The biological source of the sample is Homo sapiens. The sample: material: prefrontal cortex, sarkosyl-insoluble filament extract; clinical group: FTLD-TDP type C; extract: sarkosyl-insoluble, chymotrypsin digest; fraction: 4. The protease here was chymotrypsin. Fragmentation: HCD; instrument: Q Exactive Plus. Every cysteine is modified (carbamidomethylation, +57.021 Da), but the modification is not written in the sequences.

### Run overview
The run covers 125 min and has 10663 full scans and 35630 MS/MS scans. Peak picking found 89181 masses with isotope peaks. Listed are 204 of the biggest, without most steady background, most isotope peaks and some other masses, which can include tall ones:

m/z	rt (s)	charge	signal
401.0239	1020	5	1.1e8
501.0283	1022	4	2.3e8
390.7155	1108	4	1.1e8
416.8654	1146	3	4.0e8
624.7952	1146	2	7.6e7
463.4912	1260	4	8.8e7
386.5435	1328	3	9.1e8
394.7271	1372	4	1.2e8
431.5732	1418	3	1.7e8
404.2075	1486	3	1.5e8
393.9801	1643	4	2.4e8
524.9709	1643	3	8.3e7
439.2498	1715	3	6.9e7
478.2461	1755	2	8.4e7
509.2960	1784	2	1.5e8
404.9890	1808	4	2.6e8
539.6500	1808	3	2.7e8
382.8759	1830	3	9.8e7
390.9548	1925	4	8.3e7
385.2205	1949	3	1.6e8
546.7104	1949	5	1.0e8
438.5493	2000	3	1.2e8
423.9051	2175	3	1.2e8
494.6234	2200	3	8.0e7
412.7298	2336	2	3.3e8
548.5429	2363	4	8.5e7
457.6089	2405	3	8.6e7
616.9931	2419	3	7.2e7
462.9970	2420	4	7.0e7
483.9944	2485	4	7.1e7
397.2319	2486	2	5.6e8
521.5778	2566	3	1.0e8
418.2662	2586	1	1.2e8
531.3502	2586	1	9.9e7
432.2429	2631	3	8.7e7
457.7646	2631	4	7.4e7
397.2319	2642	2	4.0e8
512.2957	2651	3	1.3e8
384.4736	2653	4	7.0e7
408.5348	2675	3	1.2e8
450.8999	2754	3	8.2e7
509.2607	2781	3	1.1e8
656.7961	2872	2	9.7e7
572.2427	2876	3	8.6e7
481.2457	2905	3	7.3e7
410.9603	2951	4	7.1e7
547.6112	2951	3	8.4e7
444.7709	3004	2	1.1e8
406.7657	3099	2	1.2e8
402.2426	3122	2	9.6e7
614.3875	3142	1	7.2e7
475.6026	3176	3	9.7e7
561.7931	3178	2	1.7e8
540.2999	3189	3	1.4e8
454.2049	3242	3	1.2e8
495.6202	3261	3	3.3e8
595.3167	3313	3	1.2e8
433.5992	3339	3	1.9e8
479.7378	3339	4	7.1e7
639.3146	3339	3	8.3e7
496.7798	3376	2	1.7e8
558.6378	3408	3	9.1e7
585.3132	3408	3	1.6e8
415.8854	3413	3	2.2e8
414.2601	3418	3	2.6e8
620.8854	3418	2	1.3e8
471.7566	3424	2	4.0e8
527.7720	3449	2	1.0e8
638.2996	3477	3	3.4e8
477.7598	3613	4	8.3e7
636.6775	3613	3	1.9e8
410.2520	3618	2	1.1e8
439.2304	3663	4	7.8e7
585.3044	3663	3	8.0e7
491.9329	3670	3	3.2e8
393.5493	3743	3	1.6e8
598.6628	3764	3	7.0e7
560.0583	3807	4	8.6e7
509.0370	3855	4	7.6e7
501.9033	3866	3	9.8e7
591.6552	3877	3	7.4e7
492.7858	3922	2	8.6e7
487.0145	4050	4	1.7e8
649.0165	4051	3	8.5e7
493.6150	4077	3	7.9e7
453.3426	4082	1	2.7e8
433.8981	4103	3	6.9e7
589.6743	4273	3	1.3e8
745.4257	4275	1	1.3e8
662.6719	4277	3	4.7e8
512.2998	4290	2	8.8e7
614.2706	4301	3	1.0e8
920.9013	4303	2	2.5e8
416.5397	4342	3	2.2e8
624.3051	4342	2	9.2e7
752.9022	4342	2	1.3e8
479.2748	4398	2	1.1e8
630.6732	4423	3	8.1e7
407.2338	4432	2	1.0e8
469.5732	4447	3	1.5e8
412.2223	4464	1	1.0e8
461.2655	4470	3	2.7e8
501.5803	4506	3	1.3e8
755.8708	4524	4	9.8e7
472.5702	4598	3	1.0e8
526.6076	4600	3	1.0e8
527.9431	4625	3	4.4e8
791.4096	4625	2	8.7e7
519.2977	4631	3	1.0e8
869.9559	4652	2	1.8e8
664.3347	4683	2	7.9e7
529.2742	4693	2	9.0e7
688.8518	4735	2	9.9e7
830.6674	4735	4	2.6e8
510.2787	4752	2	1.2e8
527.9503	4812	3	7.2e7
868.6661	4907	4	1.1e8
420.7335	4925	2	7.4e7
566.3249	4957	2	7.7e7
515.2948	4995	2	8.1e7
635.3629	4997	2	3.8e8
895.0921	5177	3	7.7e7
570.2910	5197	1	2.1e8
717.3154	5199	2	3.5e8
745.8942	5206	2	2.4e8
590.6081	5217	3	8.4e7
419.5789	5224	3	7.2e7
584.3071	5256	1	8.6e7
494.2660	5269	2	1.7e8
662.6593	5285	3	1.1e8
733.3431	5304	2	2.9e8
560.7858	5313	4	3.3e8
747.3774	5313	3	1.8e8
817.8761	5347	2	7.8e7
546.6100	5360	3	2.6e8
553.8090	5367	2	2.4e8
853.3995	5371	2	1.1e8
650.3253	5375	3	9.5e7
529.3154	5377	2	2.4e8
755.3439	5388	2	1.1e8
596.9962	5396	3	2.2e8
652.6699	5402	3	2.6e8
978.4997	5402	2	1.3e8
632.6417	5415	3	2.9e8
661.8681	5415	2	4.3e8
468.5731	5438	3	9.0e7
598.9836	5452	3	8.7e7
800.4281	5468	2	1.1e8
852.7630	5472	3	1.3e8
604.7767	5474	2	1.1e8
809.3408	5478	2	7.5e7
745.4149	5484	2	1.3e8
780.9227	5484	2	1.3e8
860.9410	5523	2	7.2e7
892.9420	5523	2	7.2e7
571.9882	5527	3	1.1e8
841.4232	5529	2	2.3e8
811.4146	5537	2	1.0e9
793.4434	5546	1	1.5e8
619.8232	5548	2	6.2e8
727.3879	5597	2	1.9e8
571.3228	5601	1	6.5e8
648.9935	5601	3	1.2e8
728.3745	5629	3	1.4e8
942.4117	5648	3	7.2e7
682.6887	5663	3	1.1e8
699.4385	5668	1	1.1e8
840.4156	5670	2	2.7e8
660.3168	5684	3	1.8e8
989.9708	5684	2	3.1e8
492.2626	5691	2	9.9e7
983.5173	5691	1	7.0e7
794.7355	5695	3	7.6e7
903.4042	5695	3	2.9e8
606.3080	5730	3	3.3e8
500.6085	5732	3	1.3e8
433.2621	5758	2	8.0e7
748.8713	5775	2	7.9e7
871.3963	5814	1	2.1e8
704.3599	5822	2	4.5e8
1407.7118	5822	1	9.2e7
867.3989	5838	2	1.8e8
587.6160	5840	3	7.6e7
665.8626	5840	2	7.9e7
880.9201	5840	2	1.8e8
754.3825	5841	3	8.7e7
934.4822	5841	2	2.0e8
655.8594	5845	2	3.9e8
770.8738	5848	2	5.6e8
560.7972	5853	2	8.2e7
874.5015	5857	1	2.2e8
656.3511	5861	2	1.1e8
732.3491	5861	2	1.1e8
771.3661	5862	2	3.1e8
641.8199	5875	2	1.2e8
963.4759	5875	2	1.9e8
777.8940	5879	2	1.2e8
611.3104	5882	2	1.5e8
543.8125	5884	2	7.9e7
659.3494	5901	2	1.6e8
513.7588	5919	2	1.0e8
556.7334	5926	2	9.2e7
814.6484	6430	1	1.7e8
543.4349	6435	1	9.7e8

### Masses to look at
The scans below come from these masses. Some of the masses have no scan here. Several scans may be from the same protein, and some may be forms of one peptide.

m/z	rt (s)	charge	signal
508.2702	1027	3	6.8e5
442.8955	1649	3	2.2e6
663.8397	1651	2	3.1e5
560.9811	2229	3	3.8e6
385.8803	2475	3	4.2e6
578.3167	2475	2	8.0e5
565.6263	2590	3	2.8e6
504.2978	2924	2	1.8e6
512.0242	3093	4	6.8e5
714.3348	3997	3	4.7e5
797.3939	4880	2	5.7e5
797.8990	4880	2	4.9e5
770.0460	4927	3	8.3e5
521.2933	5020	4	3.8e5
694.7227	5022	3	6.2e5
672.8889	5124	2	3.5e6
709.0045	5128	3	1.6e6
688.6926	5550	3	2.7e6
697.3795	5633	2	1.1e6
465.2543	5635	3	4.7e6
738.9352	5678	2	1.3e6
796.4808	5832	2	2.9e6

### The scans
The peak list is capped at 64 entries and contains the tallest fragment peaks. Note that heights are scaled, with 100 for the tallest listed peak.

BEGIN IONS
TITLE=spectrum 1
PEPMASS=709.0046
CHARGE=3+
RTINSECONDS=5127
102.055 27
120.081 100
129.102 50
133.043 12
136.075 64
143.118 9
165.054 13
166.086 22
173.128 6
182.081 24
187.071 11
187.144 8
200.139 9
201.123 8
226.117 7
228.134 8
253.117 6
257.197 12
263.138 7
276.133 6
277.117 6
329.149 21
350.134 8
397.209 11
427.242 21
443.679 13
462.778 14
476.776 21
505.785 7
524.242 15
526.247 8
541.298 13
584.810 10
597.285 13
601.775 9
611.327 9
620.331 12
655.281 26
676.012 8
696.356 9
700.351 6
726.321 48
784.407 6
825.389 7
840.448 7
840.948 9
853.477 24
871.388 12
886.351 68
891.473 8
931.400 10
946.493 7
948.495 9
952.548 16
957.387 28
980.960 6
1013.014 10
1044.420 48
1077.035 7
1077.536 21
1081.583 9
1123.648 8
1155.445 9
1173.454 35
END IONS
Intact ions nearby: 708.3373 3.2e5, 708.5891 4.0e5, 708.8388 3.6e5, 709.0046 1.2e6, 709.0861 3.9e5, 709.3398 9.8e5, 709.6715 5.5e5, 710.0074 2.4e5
Peptide: KKPGLEEAVESACAMRDSF
Match probability: 99%
Protein: Isoleucine--tRNA ligase, mitochondrial (IARS2, Q9NSE4)
Fragment assignments:
ion	m/z
imm. E	102.055
imm. F	120.081
b2++	129.102
imm. C(cam)	133.043
y1	166.086
y2	253.117
b2	257.197
y3-H2O	350.134
int(PGLE)	397.209
b8++	427.242
y7++	443.679
b9++	476.776
y4	524.242
int(PGLEE)	526.247
b10++	541.298
b11++	584.810
int(PGLEEA)	597.285
b12-H2O++	611.327
b12++	620.331
y5	655.281
b13++	700.351
y6	726.321
b8	853.477
y7	886.351
b9	952.548
y8	957.387
y9	1044.420
b10	1081.583
y10-H2O	1155.445
y10	1173.454

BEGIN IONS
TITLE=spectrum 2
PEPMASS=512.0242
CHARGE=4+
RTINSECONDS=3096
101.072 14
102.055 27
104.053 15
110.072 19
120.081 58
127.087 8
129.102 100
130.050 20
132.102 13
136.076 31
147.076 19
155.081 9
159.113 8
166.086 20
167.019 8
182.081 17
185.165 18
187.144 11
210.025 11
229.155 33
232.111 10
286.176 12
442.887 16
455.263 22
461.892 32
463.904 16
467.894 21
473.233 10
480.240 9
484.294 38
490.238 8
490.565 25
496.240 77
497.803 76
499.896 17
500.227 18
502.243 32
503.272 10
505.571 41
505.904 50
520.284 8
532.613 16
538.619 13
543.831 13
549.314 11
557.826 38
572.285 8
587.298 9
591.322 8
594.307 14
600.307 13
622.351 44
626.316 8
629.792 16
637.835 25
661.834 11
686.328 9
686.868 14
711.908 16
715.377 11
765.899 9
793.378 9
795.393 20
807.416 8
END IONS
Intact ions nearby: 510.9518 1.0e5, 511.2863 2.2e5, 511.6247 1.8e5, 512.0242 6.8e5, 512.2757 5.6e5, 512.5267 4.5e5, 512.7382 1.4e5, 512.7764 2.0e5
Peptide: KKNLRVGNGFEEGTTQGPL
Match probability: 99%
Protein: Succinate-semialdehyde dehydrogenase, mitochondrial (ALDH5A1, P51649)
Fragment assignments:
ion	m/z
imm. Q	101.072
imm. E	102.055
imm. F	120.081
b2++	129.102
y1	132.102
y2	229.155
y3	286.176
b9++	484.294
b10-NH3++	549.314
b10++	557.826
b11++	622.351
b12++	686.868
b13++	715.377
b14++	765.899
b15-H2O++	807.416

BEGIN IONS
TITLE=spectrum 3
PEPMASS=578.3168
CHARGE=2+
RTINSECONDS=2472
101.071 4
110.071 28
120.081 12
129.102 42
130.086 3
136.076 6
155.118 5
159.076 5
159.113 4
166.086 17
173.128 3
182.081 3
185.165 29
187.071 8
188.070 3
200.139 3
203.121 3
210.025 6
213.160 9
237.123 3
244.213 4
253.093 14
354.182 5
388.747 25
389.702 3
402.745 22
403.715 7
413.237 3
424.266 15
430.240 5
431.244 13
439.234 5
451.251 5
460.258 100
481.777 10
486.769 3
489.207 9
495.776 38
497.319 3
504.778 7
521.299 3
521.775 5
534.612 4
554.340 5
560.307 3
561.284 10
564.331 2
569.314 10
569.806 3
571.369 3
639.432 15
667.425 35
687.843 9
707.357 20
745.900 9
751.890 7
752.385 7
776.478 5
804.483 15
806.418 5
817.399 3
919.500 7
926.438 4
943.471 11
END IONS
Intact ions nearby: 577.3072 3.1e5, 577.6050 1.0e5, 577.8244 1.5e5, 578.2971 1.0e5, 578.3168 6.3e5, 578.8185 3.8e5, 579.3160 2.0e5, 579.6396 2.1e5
Peptide: LVQRGIHDAF
Match probability: 99%
Protein: Succinate-semialdehyde dehydrogenase, mitochondrial (ALDH5A1, P51649)
Fragment assignments:
ion	m/z
imm. Q	101.071
imm. H	110.071
imm. F	120.081
int(DA-CO)	159.076
y1	166.086
a2	185.165
int(DA)	187.071
b2	213.160
y2	237.123
int(HD)	253.093
b7++	402.745
b8-H2O++	451.251
b8++	460.258
b9-H2O++	486.769
y4	489.207
b9++	495.776
b4	497.319
y9++	521.775
b5	554.340
prec-H2O++	569.314
prec-NH3++	569.806
a6	639.432
b6	667.425
b7	804.483
y8-NH3	926.438
y8	943.471

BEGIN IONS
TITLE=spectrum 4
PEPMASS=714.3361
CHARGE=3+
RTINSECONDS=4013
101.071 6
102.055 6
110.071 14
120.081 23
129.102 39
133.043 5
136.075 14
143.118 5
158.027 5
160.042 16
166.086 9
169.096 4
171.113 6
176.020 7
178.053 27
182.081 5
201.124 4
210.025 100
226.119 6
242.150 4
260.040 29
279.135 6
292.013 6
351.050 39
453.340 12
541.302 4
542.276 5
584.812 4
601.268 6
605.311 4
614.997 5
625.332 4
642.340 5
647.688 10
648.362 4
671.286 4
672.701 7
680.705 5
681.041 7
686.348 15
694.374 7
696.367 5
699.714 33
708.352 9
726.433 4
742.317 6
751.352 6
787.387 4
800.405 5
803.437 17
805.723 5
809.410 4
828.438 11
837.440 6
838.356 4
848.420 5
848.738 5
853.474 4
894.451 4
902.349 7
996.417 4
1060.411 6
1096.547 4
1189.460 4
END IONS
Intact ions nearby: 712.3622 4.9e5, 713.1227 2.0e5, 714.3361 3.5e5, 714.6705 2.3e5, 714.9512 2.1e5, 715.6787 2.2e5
Compared with scan 1, this peptide measures about 15.99 Da heavier. Recurring here: that scan's b2++, b8, b10++, b11++ and y1. Shifted by that mass: that scan's y5 to 671.286, y6 to 742.317, y7 to 902.349, y9 to 1060.411, y10 to 1189.460.
Peptide: KKPGLEEAVESACAM[Oxidation]RDSF
Match probability: 99%
Protein: Isoleucine--tRNA ligase, mitochondrial (IARS2, Q9NSE4)
Fragment assignments:
ion	m/z
imm. E	102.055
imm. F	120.081
b2++	129.102
imm. C(cam)	133.043
y1	166.086
b10++	541.302
b11++	584.812
y5	671.286
y6	742.317
y7-CH4SO	838.356
b8	853.474
y7	902.349
y9-CH4SO	996.417
y9	1060.411
y10	1189.460

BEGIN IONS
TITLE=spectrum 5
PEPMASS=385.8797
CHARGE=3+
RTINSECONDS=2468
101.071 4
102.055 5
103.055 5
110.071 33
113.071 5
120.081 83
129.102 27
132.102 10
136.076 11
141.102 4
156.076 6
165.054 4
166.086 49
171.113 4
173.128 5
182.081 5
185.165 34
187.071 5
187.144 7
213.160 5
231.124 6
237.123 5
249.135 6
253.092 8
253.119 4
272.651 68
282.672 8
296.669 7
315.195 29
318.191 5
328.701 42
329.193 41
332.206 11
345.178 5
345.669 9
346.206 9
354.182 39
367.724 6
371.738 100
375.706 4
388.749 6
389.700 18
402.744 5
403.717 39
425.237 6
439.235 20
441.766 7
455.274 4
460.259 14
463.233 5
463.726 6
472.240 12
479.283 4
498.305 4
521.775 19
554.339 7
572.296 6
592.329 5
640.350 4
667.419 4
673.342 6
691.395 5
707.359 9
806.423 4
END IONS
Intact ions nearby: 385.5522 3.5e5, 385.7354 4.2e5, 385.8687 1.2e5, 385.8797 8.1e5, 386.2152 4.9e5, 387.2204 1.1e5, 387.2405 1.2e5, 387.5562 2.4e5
The same neutral mass as scan 3, at another charge and at about the same time. Shared peaks include scan 3's b2, b5, b6, b7++, b8++, y1, y2 and y9++.
Peptide: LVQRGIHDAF
Match probability: 99%
Protein: Succinate-semialdehyde dehydrogenase, mitochondrial (ALDH5A1, P51649)
Fragment assignments:
ion	m/z
imm. Q	101.071
imm. H	110.071
imm. F	120.081
y1	166.086
a2	185.165
b2	213.160
y2	237.123
b7++	402.744
int(QRGI)	455.274
b8++	460.259
y8-H2O++	463.233
y8-NH3++	463.726
y8++	472.240
y9++	521.775
b5	554.339
b6	667.419

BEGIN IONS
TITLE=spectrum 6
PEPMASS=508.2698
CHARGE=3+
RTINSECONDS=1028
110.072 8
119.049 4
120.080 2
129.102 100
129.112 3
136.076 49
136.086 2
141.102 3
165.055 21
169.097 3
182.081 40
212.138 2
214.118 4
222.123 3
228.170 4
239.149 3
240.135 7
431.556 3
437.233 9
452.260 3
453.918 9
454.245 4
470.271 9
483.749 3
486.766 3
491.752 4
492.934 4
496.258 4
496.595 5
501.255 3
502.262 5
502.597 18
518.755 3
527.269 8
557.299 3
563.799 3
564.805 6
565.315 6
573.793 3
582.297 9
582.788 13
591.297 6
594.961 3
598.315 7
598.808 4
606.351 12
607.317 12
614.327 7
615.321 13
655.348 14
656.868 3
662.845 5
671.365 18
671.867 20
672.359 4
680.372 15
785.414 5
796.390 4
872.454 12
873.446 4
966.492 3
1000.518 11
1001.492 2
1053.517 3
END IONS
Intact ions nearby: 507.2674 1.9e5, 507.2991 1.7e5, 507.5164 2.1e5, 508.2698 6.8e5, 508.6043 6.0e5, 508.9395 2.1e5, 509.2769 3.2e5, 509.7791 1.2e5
Peptide: GGVKQSGLGREGSKY
Match probability: 99%
Protein: Succinate-semialdehyde dehydrogenase, mitochondrial (ALDH5A1, P51649)
Fragment assignments:
ion	m/z
imm. R	129.112
imm. Y	136.076
y1	182.081
b3	214.118
int(VK)	228.170
y12+++	437.233
b5-H2O	452.260
b5	470.271
y9++	483.749
prec-H2O+++	502.262
prec-NH3+++	502.597
y10-NH3++	518.755
y10++	527.269
b6	557.299
b12++	563.799
y11-H2O++	582.297
y11-NH3++	582.788
y11++	591.297
b13-H2O++	598.315
b13-NH3++	598.808
b13++	607.317
b7	614.327
y12++	655.348
b14-NH3++	662.845
b14++	671.365
b14++ isotope	671.867
y7	796.390
y9	966.492
y10	1053.517

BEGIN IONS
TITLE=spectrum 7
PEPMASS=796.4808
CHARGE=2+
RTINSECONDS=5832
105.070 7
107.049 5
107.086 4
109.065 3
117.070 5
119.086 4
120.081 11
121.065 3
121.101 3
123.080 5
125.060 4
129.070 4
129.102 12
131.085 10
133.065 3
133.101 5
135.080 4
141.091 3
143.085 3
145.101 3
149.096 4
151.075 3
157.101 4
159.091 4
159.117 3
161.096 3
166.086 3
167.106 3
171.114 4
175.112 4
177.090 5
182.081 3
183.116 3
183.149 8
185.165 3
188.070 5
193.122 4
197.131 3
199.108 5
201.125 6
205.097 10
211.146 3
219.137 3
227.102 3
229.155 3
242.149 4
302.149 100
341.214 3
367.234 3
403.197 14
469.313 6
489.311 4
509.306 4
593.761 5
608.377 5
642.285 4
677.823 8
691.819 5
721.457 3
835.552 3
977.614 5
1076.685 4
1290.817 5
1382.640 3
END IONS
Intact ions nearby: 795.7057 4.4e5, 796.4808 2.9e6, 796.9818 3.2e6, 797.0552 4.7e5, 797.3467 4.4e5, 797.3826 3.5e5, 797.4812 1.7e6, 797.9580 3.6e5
Peptide: VLKQPIGVAAVITPW
Match probability: 99%
Protein: Succinate-semialdehyde dehydrogenase, mitochondrial (ALDH5A1, P51649)
Fragment assignments:
ion	m/z
imm. W	159.091
int(IG)	171.114
a2	185.165
int(TP)	199.108
y1	205.097
int(VAA)	242.149
y2	302.149
int(PIGV)	367.234
y3	403.197
b4	469.313
b10++	489.311
int(PIGVAA)	509.306
b10	977.614
b11	1076.685
b13	1290.817

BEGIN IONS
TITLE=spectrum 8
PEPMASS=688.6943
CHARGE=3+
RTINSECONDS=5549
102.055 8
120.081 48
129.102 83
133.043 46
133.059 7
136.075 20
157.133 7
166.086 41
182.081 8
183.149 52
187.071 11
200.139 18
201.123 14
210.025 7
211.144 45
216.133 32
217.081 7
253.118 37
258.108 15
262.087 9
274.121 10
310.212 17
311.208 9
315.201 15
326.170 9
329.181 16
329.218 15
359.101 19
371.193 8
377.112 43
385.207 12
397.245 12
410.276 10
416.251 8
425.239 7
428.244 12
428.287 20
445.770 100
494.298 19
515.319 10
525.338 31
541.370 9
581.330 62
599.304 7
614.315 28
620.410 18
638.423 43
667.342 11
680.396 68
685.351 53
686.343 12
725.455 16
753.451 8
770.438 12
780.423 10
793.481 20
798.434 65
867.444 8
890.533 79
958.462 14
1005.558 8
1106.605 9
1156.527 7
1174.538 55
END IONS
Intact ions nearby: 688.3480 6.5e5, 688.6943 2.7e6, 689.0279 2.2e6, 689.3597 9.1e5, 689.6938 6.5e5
Peptide: AKEVGEAICTDPLVSKISF
Match probability: 99%
Protein: Succinate-semialdehyde dehydrogenase, mitochondrial (ALDH5A1, P51649)
Fragment assignments:
ion	m/z
imm. E	102.055
imm. F	120.081
imm. C(cam)	133.043
y1	166.086
int(PL-CO)	183.149
int(GE)	187.071
b2	200.139
int(IS)	201.123
int(PL)	211.144
int(SK)	216.133
int(TD)	217.081
y2	253.118
int(GEA)	258.108
int(CT)	262.087
int(IC)	274.121
int(PLV)	310.212
int(SKI-H2O)	311.208
int(VSK)	315.201
int(DPL)	326.170
b3	329.181
int(SKI)	329.218
int(CTD-H2O)	359.101
int(GEAI)	371.193
int(CTD)	377.112
y7++	397.245
int(SKIS)	416.251
int(DPLV)	425.239
int(LVSK)	428.287
y8++	445.770
y4	494.298
int(PLVSK)	525.338
y5	581.330
b6	614.315
int(PLVSKI)	638.423
b7-H2O	667.342
y6	680.396
b7	685.351
a8	770.438
b8-H2O	780.423
y7	793.481
b8	798.434
y8	890.533
b9	958.462
y9	1005.558
y10	1106.605
b11-H2O	1156.527
b11	1174.538

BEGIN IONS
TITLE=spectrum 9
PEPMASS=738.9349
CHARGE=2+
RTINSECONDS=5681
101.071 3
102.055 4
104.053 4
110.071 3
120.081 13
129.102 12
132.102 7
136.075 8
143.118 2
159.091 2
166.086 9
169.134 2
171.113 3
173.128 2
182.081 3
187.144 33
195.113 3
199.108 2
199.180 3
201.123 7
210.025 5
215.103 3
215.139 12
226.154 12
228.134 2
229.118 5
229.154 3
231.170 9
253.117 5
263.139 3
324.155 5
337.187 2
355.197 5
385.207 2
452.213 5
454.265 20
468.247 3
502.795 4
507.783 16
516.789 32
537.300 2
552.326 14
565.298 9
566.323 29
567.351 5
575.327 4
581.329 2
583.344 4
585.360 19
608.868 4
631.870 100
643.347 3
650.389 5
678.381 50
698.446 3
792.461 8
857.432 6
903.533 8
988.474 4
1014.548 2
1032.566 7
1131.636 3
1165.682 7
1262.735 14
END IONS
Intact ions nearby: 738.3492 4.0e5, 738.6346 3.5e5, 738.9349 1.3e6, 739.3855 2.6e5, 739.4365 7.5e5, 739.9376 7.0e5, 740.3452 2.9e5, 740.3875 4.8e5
Peptide: TLPPEQLLPKEVL
Match probability: 99%
Protein: Isoleucine--tRNA ligase, mitochondrial (IARS2, Q9NSE4)
Fragment assignments:
ion	m/z
imm. Q	101.071
imm. E	102.055
y1	132.102
a2	187.144
b2	215.139
y2	231.170
int(PPE)	324.155
int(PKE-H2O)	337.187
int(PKE)	355.197
int(PPEQ)	452.213
int(PKEV)	454.265
int(PEQL)	468.247
int(PPEQL)	565.298
y5-H2O	567.351
int(PEQLL)	581.329
y10++	583.344
y5	585.360
y11++	631.870
int(PPEQLL)	678.381
y6	698.446
y10	1165.682
y11	1262.735

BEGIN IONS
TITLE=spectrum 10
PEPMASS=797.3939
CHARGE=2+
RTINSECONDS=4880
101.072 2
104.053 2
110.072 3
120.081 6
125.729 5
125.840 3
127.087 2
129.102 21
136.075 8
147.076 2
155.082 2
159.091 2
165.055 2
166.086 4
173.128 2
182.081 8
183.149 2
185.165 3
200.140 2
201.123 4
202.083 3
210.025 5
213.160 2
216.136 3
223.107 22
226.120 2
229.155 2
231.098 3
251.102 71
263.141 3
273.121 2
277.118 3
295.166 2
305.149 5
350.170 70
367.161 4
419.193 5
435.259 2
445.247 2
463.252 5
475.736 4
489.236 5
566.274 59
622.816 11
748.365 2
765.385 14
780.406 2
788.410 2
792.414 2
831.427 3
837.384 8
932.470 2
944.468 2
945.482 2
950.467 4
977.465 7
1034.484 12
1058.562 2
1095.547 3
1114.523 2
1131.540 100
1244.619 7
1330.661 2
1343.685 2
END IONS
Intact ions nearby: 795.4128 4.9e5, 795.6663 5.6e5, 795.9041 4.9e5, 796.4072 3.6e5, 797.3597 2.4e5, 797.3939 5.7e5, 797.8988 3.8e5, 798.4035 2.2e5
Peptide: SYVLPGPDQRADLY
Match probability: 90%
Protein: Isoleucine--tRNA ligase, mitochondrial (IARS2, Q9NSE4)
Fragment assignments:
ion	m/z
imm. Q	101.072
int(PG-CO)	127.087
imm. Y	136.075
int(PG)	155.082
y1	182.081
int(VL-CO)	185.165
int(VL)	213.160
a2	223.107
b2	251.102
y2	295.166
b3	350.170
int(PGPD)	367.161
a4	435.259
b4-H2O	445.247
b4	463.252
y8++	489.236
y10++	566.274
y11++	622.816
y6-NH3	748.365
y6	765.385
y8	977.465
y9	1034.484
b10-H2O	1095.547
y10-NH3	1114.523
y10	1131.540
y11	1244.619
y12	1343.685

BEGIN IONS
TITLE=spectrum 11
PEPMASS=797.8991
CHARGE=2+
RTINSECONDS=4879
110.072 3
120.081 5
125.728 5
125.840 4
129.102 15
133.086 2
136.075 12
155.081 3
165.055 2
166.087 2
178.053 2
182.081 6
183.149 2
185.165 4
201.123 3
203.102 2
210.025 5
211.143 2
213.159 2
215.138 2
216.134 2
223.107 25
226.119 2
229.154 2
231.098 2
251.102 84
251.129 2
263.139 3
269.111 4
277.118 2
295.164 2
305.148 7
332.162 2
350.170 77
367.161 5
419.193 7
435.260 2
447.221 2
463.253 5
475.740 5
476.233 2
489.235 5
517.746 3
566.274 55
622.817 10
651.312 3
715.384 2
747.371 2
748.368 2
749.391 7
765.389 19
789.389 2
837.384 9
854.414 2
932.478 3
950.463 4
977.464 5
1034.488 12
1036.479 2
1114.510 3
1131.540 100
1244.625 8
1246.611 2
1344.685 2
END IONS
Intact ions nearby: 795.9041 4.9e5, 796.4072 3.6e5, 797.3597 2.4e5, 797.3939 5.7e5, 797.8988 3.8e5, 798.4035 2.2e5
Peptide: SYVLPGPDQRADLY with an M+1 precursor
Match probability: 99%
Protein: Isoleucine--tRNA ligase, mitochondrial (IARS2, Q9NSE4)
Fragment assignments:
ion	m/z
imm. Y	136.075
int(PG)	155.081
y1	182.081
int(LP-CO)	183.149
int(VL-CO)	185.165
int(LP)	211.143
int(VL)	213.159
a2	223.107
b2	251.102
int(YV)	263.139
y2	295.164
b3-H2O	332.162
b3	350.170
int(PGPD)	367.161
a4	435.260
b4	463.253
y8++	489.235
y9++	517.746
y10++	566.274
y11++	622.817
y6-H2O	747.371
y6-NH3	748.368
y6	765.389
y8	977.464
y9	1034.488
y10-NH3	1114.510
y10	1131.540
y11	1244.625

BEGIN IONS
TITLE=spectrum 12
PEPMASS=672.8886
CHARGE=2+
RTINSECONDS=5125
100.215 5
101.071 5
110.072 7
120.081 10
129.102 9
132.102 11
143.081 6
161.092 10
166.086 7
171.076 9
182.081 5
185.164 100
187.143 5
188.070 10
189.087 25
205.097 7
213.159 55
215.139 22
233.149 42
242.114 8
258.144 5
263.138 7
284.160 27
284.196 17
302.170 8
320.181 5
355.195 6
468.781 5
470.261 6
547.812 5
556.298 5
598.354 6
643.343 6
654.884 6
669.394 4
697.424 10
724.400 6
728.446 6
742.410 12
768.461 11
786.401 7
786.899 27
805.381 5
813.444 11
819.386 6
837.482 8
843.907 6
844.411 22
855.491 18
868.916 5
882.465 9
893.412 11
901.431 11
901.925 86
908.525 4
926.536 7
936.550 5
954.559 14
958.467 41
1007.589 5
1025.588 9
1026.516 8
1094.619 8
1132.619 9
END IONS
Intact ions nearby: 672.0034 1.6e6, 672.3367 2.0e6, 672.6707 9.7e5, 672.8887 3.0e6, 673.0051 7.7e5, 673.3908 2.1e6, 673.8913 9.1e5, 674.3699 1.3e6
Peptide: VLAADKVASVASTL
Match probability: 99%
Protein: Isoleucine--tRNA ligase, mitochondrial (IARS2, Q9NSE4)
Fragment assignments:
ion	m/z
y1	132.102
int(AA)	143.081
int(ST-CO)	161.092
int(ST-H2O)	171.076
a2	185.164
int(ST)	189.087
b2	213.159
y2-H2O	215.139
y2	233.149
int(VAS)	258.144
b3	284.196
y3-H2O	302.170
y3	320.181
b10-H2O++	468.781
b5	470.261
b12-H2O++	547.812
b6	598.354
b7	697.424
b8	768.461
b9-H2O	837.482
b9	855.491
b10-H2O	936.550
b10	954.559
b11-H2O	1007.589
b11	1025.588
b12-H2O	1094.619
y12	1132.619

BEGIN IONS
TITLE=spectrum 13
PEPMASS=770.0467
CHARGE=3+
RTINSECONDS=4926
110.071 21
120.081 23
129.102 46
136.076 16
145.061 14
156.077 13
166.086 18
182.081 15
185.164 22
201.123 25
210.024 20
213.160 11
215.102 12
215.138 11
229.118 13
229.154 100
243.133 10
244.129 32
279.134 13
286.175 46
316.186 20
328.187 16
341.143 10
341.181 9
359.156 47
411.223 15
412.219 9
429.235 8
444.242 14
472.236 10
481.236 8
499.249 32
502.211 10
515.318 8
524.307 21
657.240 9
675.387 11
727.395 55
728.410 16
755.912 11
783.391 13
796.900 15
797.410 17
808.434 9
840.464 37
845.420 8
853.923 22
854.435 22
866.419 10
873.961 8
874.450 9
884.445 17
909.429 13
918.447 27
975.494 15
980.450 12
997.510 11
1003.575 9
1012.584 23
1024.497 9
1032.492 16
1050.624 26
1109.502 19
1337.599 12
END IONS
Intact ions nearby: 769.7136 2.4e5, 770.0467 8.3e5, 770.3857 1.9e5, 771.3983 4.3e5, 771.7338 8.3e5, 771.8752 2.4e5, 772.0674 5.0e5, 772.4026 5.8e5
Peptide: SGVDLENGTCSHPLIPDKASPL with an M+1 precursor
Match probability: 99%
Protein: Isoleucine--tRNA ligase, mitochondrial (IARS2, Q9NSE4)
Fragment assignments:
ion	m/z
imm. H	110.071
b2	145.061
y2	229.154
b3	244.129
y3	316.186
int(VDL)	328.187
b4-H2O	341.143
int(PDK)	341.181
b4	359.156
int(PDKA)	412.219
a5	444.242
b5	472.236
int(PDKAS)	499.249
y5	515.318
y7	727.395
y15++	796.900
y16-NH3++	845.420
y16++	853.923
y17-H2O++	909.429
y17++	918.447
y19++	1032.492
y10	1050.624

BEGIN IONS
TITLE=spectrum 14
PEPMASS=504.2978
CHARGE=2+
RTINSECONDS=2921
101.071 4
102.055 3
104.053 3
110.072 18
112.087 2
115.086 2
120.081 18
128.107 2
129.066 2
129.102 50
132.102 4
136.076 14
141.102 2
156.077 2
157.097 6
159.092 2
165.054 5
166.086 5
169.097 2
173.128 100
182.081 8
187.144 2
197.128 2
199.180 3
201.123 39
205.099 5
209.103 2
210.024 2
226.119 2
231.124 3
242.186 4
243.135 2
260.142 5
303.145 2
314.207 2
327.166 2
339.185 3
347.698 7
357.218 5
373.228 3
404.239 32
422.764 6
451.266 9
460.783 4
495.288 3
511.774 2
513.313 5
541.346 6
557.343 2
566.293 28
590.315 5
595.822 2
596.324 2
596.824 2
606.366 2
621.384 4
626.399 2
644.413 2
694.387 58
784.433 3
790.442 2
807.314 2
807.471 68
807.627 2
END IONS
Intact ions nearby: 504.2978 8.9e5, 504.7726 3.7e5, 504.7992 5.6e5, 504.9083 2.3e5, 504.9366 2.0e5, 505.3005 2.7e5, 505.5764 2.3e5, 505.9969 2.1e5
Peptide: SIIKDRLY
Match probability: 99%
Protein: Isoleucine--tRNA ligase, mitochondrial (IARS2, Q9NSE4)
Fragment assignments:
ion	m/z
imm. R-NH3	112.087
imm. Y	136.076
a2	173.128
y1	182.081
b2	201.123
int(IK)	242.186
b3	314.207
y5-NH3++	339.185
y5++	347.698
b6++	357.218
y6++	404.239
y3	451.266
y7++	460.783
prec-H2O++	495.288
int(IKDR)	513.313
y4	566.293
y5	694.387
y6-NH3	790.442
y6	807.471

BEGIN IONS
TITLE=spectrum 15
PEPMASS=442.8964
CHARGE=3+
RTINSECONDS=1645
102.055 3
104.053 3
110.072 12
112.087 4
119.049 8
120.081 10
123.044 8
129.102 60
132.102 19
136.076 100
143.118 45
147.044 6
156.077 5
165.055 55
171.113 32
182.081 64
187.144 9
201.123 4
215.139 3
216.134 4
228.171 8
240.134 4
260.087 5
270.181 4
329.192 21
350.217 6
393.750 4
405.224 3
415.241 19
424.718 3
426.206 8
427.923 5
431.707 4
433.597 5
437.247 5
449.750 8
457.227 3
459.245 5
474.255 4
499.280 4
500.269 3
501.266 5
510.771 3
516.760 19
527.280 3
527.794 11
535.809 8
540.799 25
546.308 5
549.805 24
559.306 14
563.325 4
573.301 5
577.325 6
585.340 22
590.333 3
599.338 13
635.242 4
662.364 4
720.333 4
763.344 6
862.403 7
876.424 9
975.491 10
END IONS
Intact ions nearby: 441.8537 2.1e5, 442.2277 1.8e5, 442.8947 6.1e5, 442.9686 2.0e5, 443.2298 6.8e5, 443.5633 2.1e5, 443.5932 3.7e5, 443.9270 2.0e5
Peptide: AVVKCSKSGDLY
Match probability: 90%
Protein: Isoleucine--tRNA ligase, mitochondrial (IARS2, Q9NSE4)
Fragment assignments:
ion	m/z
imm. Y	136.076
a2	143.118
b2	171.113
y1	182.081
int(SGD)	260.087
b3	270.181
b9++	459.245
b10++	516.760
b11++	573.301

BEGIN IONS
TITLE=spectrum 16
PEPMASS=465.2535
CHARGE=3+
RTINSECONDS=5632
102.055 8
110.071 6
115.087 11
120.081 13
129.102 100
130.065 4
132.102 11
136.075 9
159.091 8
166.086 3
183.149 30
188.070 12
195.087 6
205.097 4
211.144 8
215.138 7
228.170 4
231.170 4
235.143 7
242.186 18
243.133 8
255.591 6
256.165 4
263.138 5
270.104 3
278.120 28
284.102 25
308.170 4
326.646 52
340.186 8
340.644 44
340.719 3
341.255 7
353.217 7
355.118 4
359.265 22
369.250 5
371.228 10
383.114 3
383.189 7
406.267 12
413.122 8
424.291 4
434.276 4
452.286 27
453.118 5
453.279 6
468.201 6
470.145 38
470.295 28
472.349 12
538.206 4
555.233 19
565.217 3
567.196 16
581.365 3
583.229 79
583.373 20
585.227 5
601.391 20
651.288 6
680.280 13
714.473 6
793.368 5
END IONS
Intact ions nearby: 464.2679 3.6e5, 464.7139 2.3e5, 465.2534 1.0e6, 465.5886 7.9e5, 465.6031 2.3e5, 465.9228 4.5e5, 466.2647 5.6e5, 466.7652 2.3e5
Peptide: DCHGLPIEIKVL
Match probability: 99%
Protein: Isoleucine--tRNA ligase, mitochondrial (IARS2, Q9NSE4)
Fragment assignments:
ion	m/z
imm. E	102.055
imm. H	110.071
y1	132.102
y2	231.170
int(HGL)	308.170
int(PIE)	340.186
b6++	340.644
y3-H2O	341.255
int(EIK-H2O)	353.217
int(CHG)	355.118
y3	359.265
int(EIK)	371.228
y7++	406.267
b3	413.122
int(CHGL)	468.201
b4	470.145
int(EIKV)	470.295
y4	472.349
a5	555.233
b5-H2O	565.217
int(PIEIK)	581.365
b5	583.229
y5	601.391
b6	680.280
y6	714.473
b7	793.368

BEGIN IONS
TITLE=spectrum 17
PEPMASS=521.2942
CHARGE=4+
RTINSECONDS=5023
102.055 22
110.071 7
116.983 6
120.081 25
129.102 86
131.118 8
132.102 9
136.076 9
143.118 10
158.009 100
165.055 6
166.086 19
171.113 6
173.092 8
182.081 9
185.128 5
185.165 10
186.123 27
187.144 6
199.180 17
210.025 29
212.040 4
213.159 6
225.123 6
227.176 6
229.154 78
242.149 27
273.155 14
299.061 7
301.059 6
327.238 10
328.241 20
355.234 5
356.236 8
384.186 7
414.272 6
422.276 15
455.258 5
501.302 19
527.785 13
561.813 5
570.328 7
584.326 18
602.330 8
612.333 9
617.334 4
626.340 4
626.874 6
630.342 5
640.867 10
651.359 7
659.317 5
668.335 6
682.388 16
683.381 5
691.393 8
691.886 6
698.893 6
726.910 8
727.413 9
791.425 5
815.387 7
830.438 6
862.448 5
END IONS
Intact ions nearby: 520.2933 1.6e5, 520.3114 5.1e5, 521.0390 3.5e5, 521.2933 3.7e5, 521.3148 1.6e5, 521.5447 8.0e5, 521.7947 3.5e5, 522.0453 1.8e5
Peptide: IQNKDDLARIITAESGKPL
Match probability: 99%
Protein: Succinate-semialdehyde dehydrogenase, mitochondrial (ALDH5A1, P51649)
Fragment assignments:
ion	m/z
imm. E	102.055
y1	132.102
b2-NH3	225.123
y2	229.154
b2	242.149
int(SGK)	273.155
y4	414.272
y5	501.302
b9++	527.785
b10++	584.326
y6-H2O	612.333
y6	630.342
b11++	640.867
b12-H2O++	682.388
b12++	691.393
b13++	726.910
b13++ isotope	727.413
b14++	791.425

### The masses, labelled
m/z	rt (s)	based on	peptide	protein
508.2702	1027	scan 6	GGVKQSGLGREGSKY	ALDH5A1
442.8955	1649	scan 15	AVVKCSKSGDLY	IARS2
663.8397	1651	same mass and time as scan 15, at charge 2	AVVKCSKSGDLY	IARS2
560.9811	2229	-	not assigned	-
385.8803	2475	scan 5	LVQRGIHDAF	ALDH5A1
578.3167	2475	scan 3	LVQRGIHDAF	ALDH5A1
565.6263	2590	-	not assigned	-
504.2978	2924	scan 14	SIIKDRLY	IARS2
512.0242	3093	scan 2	KKNLRVGNGFEEGTTQGPL	ALDH5A1
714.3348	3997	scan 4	KKPGLEEAVESACAM[Oxidation]RDSF	IARS2
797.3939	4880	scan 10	SYVLPGPDQRADLY	IARS2
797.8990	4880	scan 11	SYVLPGPDQRADLY with an M+1 precursor	IARS2
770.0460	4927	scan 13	SGVDLENGTCSHPLIPDKASPL with an M+1 precursor	IARS2
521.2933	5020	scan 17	IQNKDDLARIITAESGKPL	ALDH5A1
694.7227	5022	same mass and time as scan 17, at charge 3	IQNKDDLARIITAESGKPL	ALDH5A1
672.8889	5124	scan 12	VLAADKVASVASTL	IARS2
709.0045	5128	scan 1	KKPGLEEAVESACAMRDSF	IARS2
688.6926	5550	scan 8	AKEVGEAICTDPLVSKISF	ALDH5A1
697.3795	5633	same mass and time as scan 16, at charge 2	DCHGLPIEIKVL	IARS2
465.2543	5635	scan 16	DCHGLPIEIKVL	IARS2
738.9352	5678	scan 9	TLPPEQLLPKEVL	IARS2
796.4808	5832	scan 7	VLKQPIGVAAVITPW	ALDH5A1

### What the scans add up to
- Scans 1, 4, 9, 10, 11, 12, 13, 14, 15 and 16: 8 peptides of Isoleucine--tRNA ligase, mitochondrial (IARS2, Q9NSE4). These scans cover residues 154-165, 319-344, 355-376, 567-579, 608-621, 800-807 and 871-889 of its 1012 residues.
- Scans 2, 3, 5, 6, 7, 8 and 17: 6 peptides of Succinate-semialdehyde dehydrogenase, mitochondrial (ALDH5A1, P51649). These scans cover residues 132-150, 190-204, 264-282, 347-356, 365-383 and 505-519 of its 535 residues.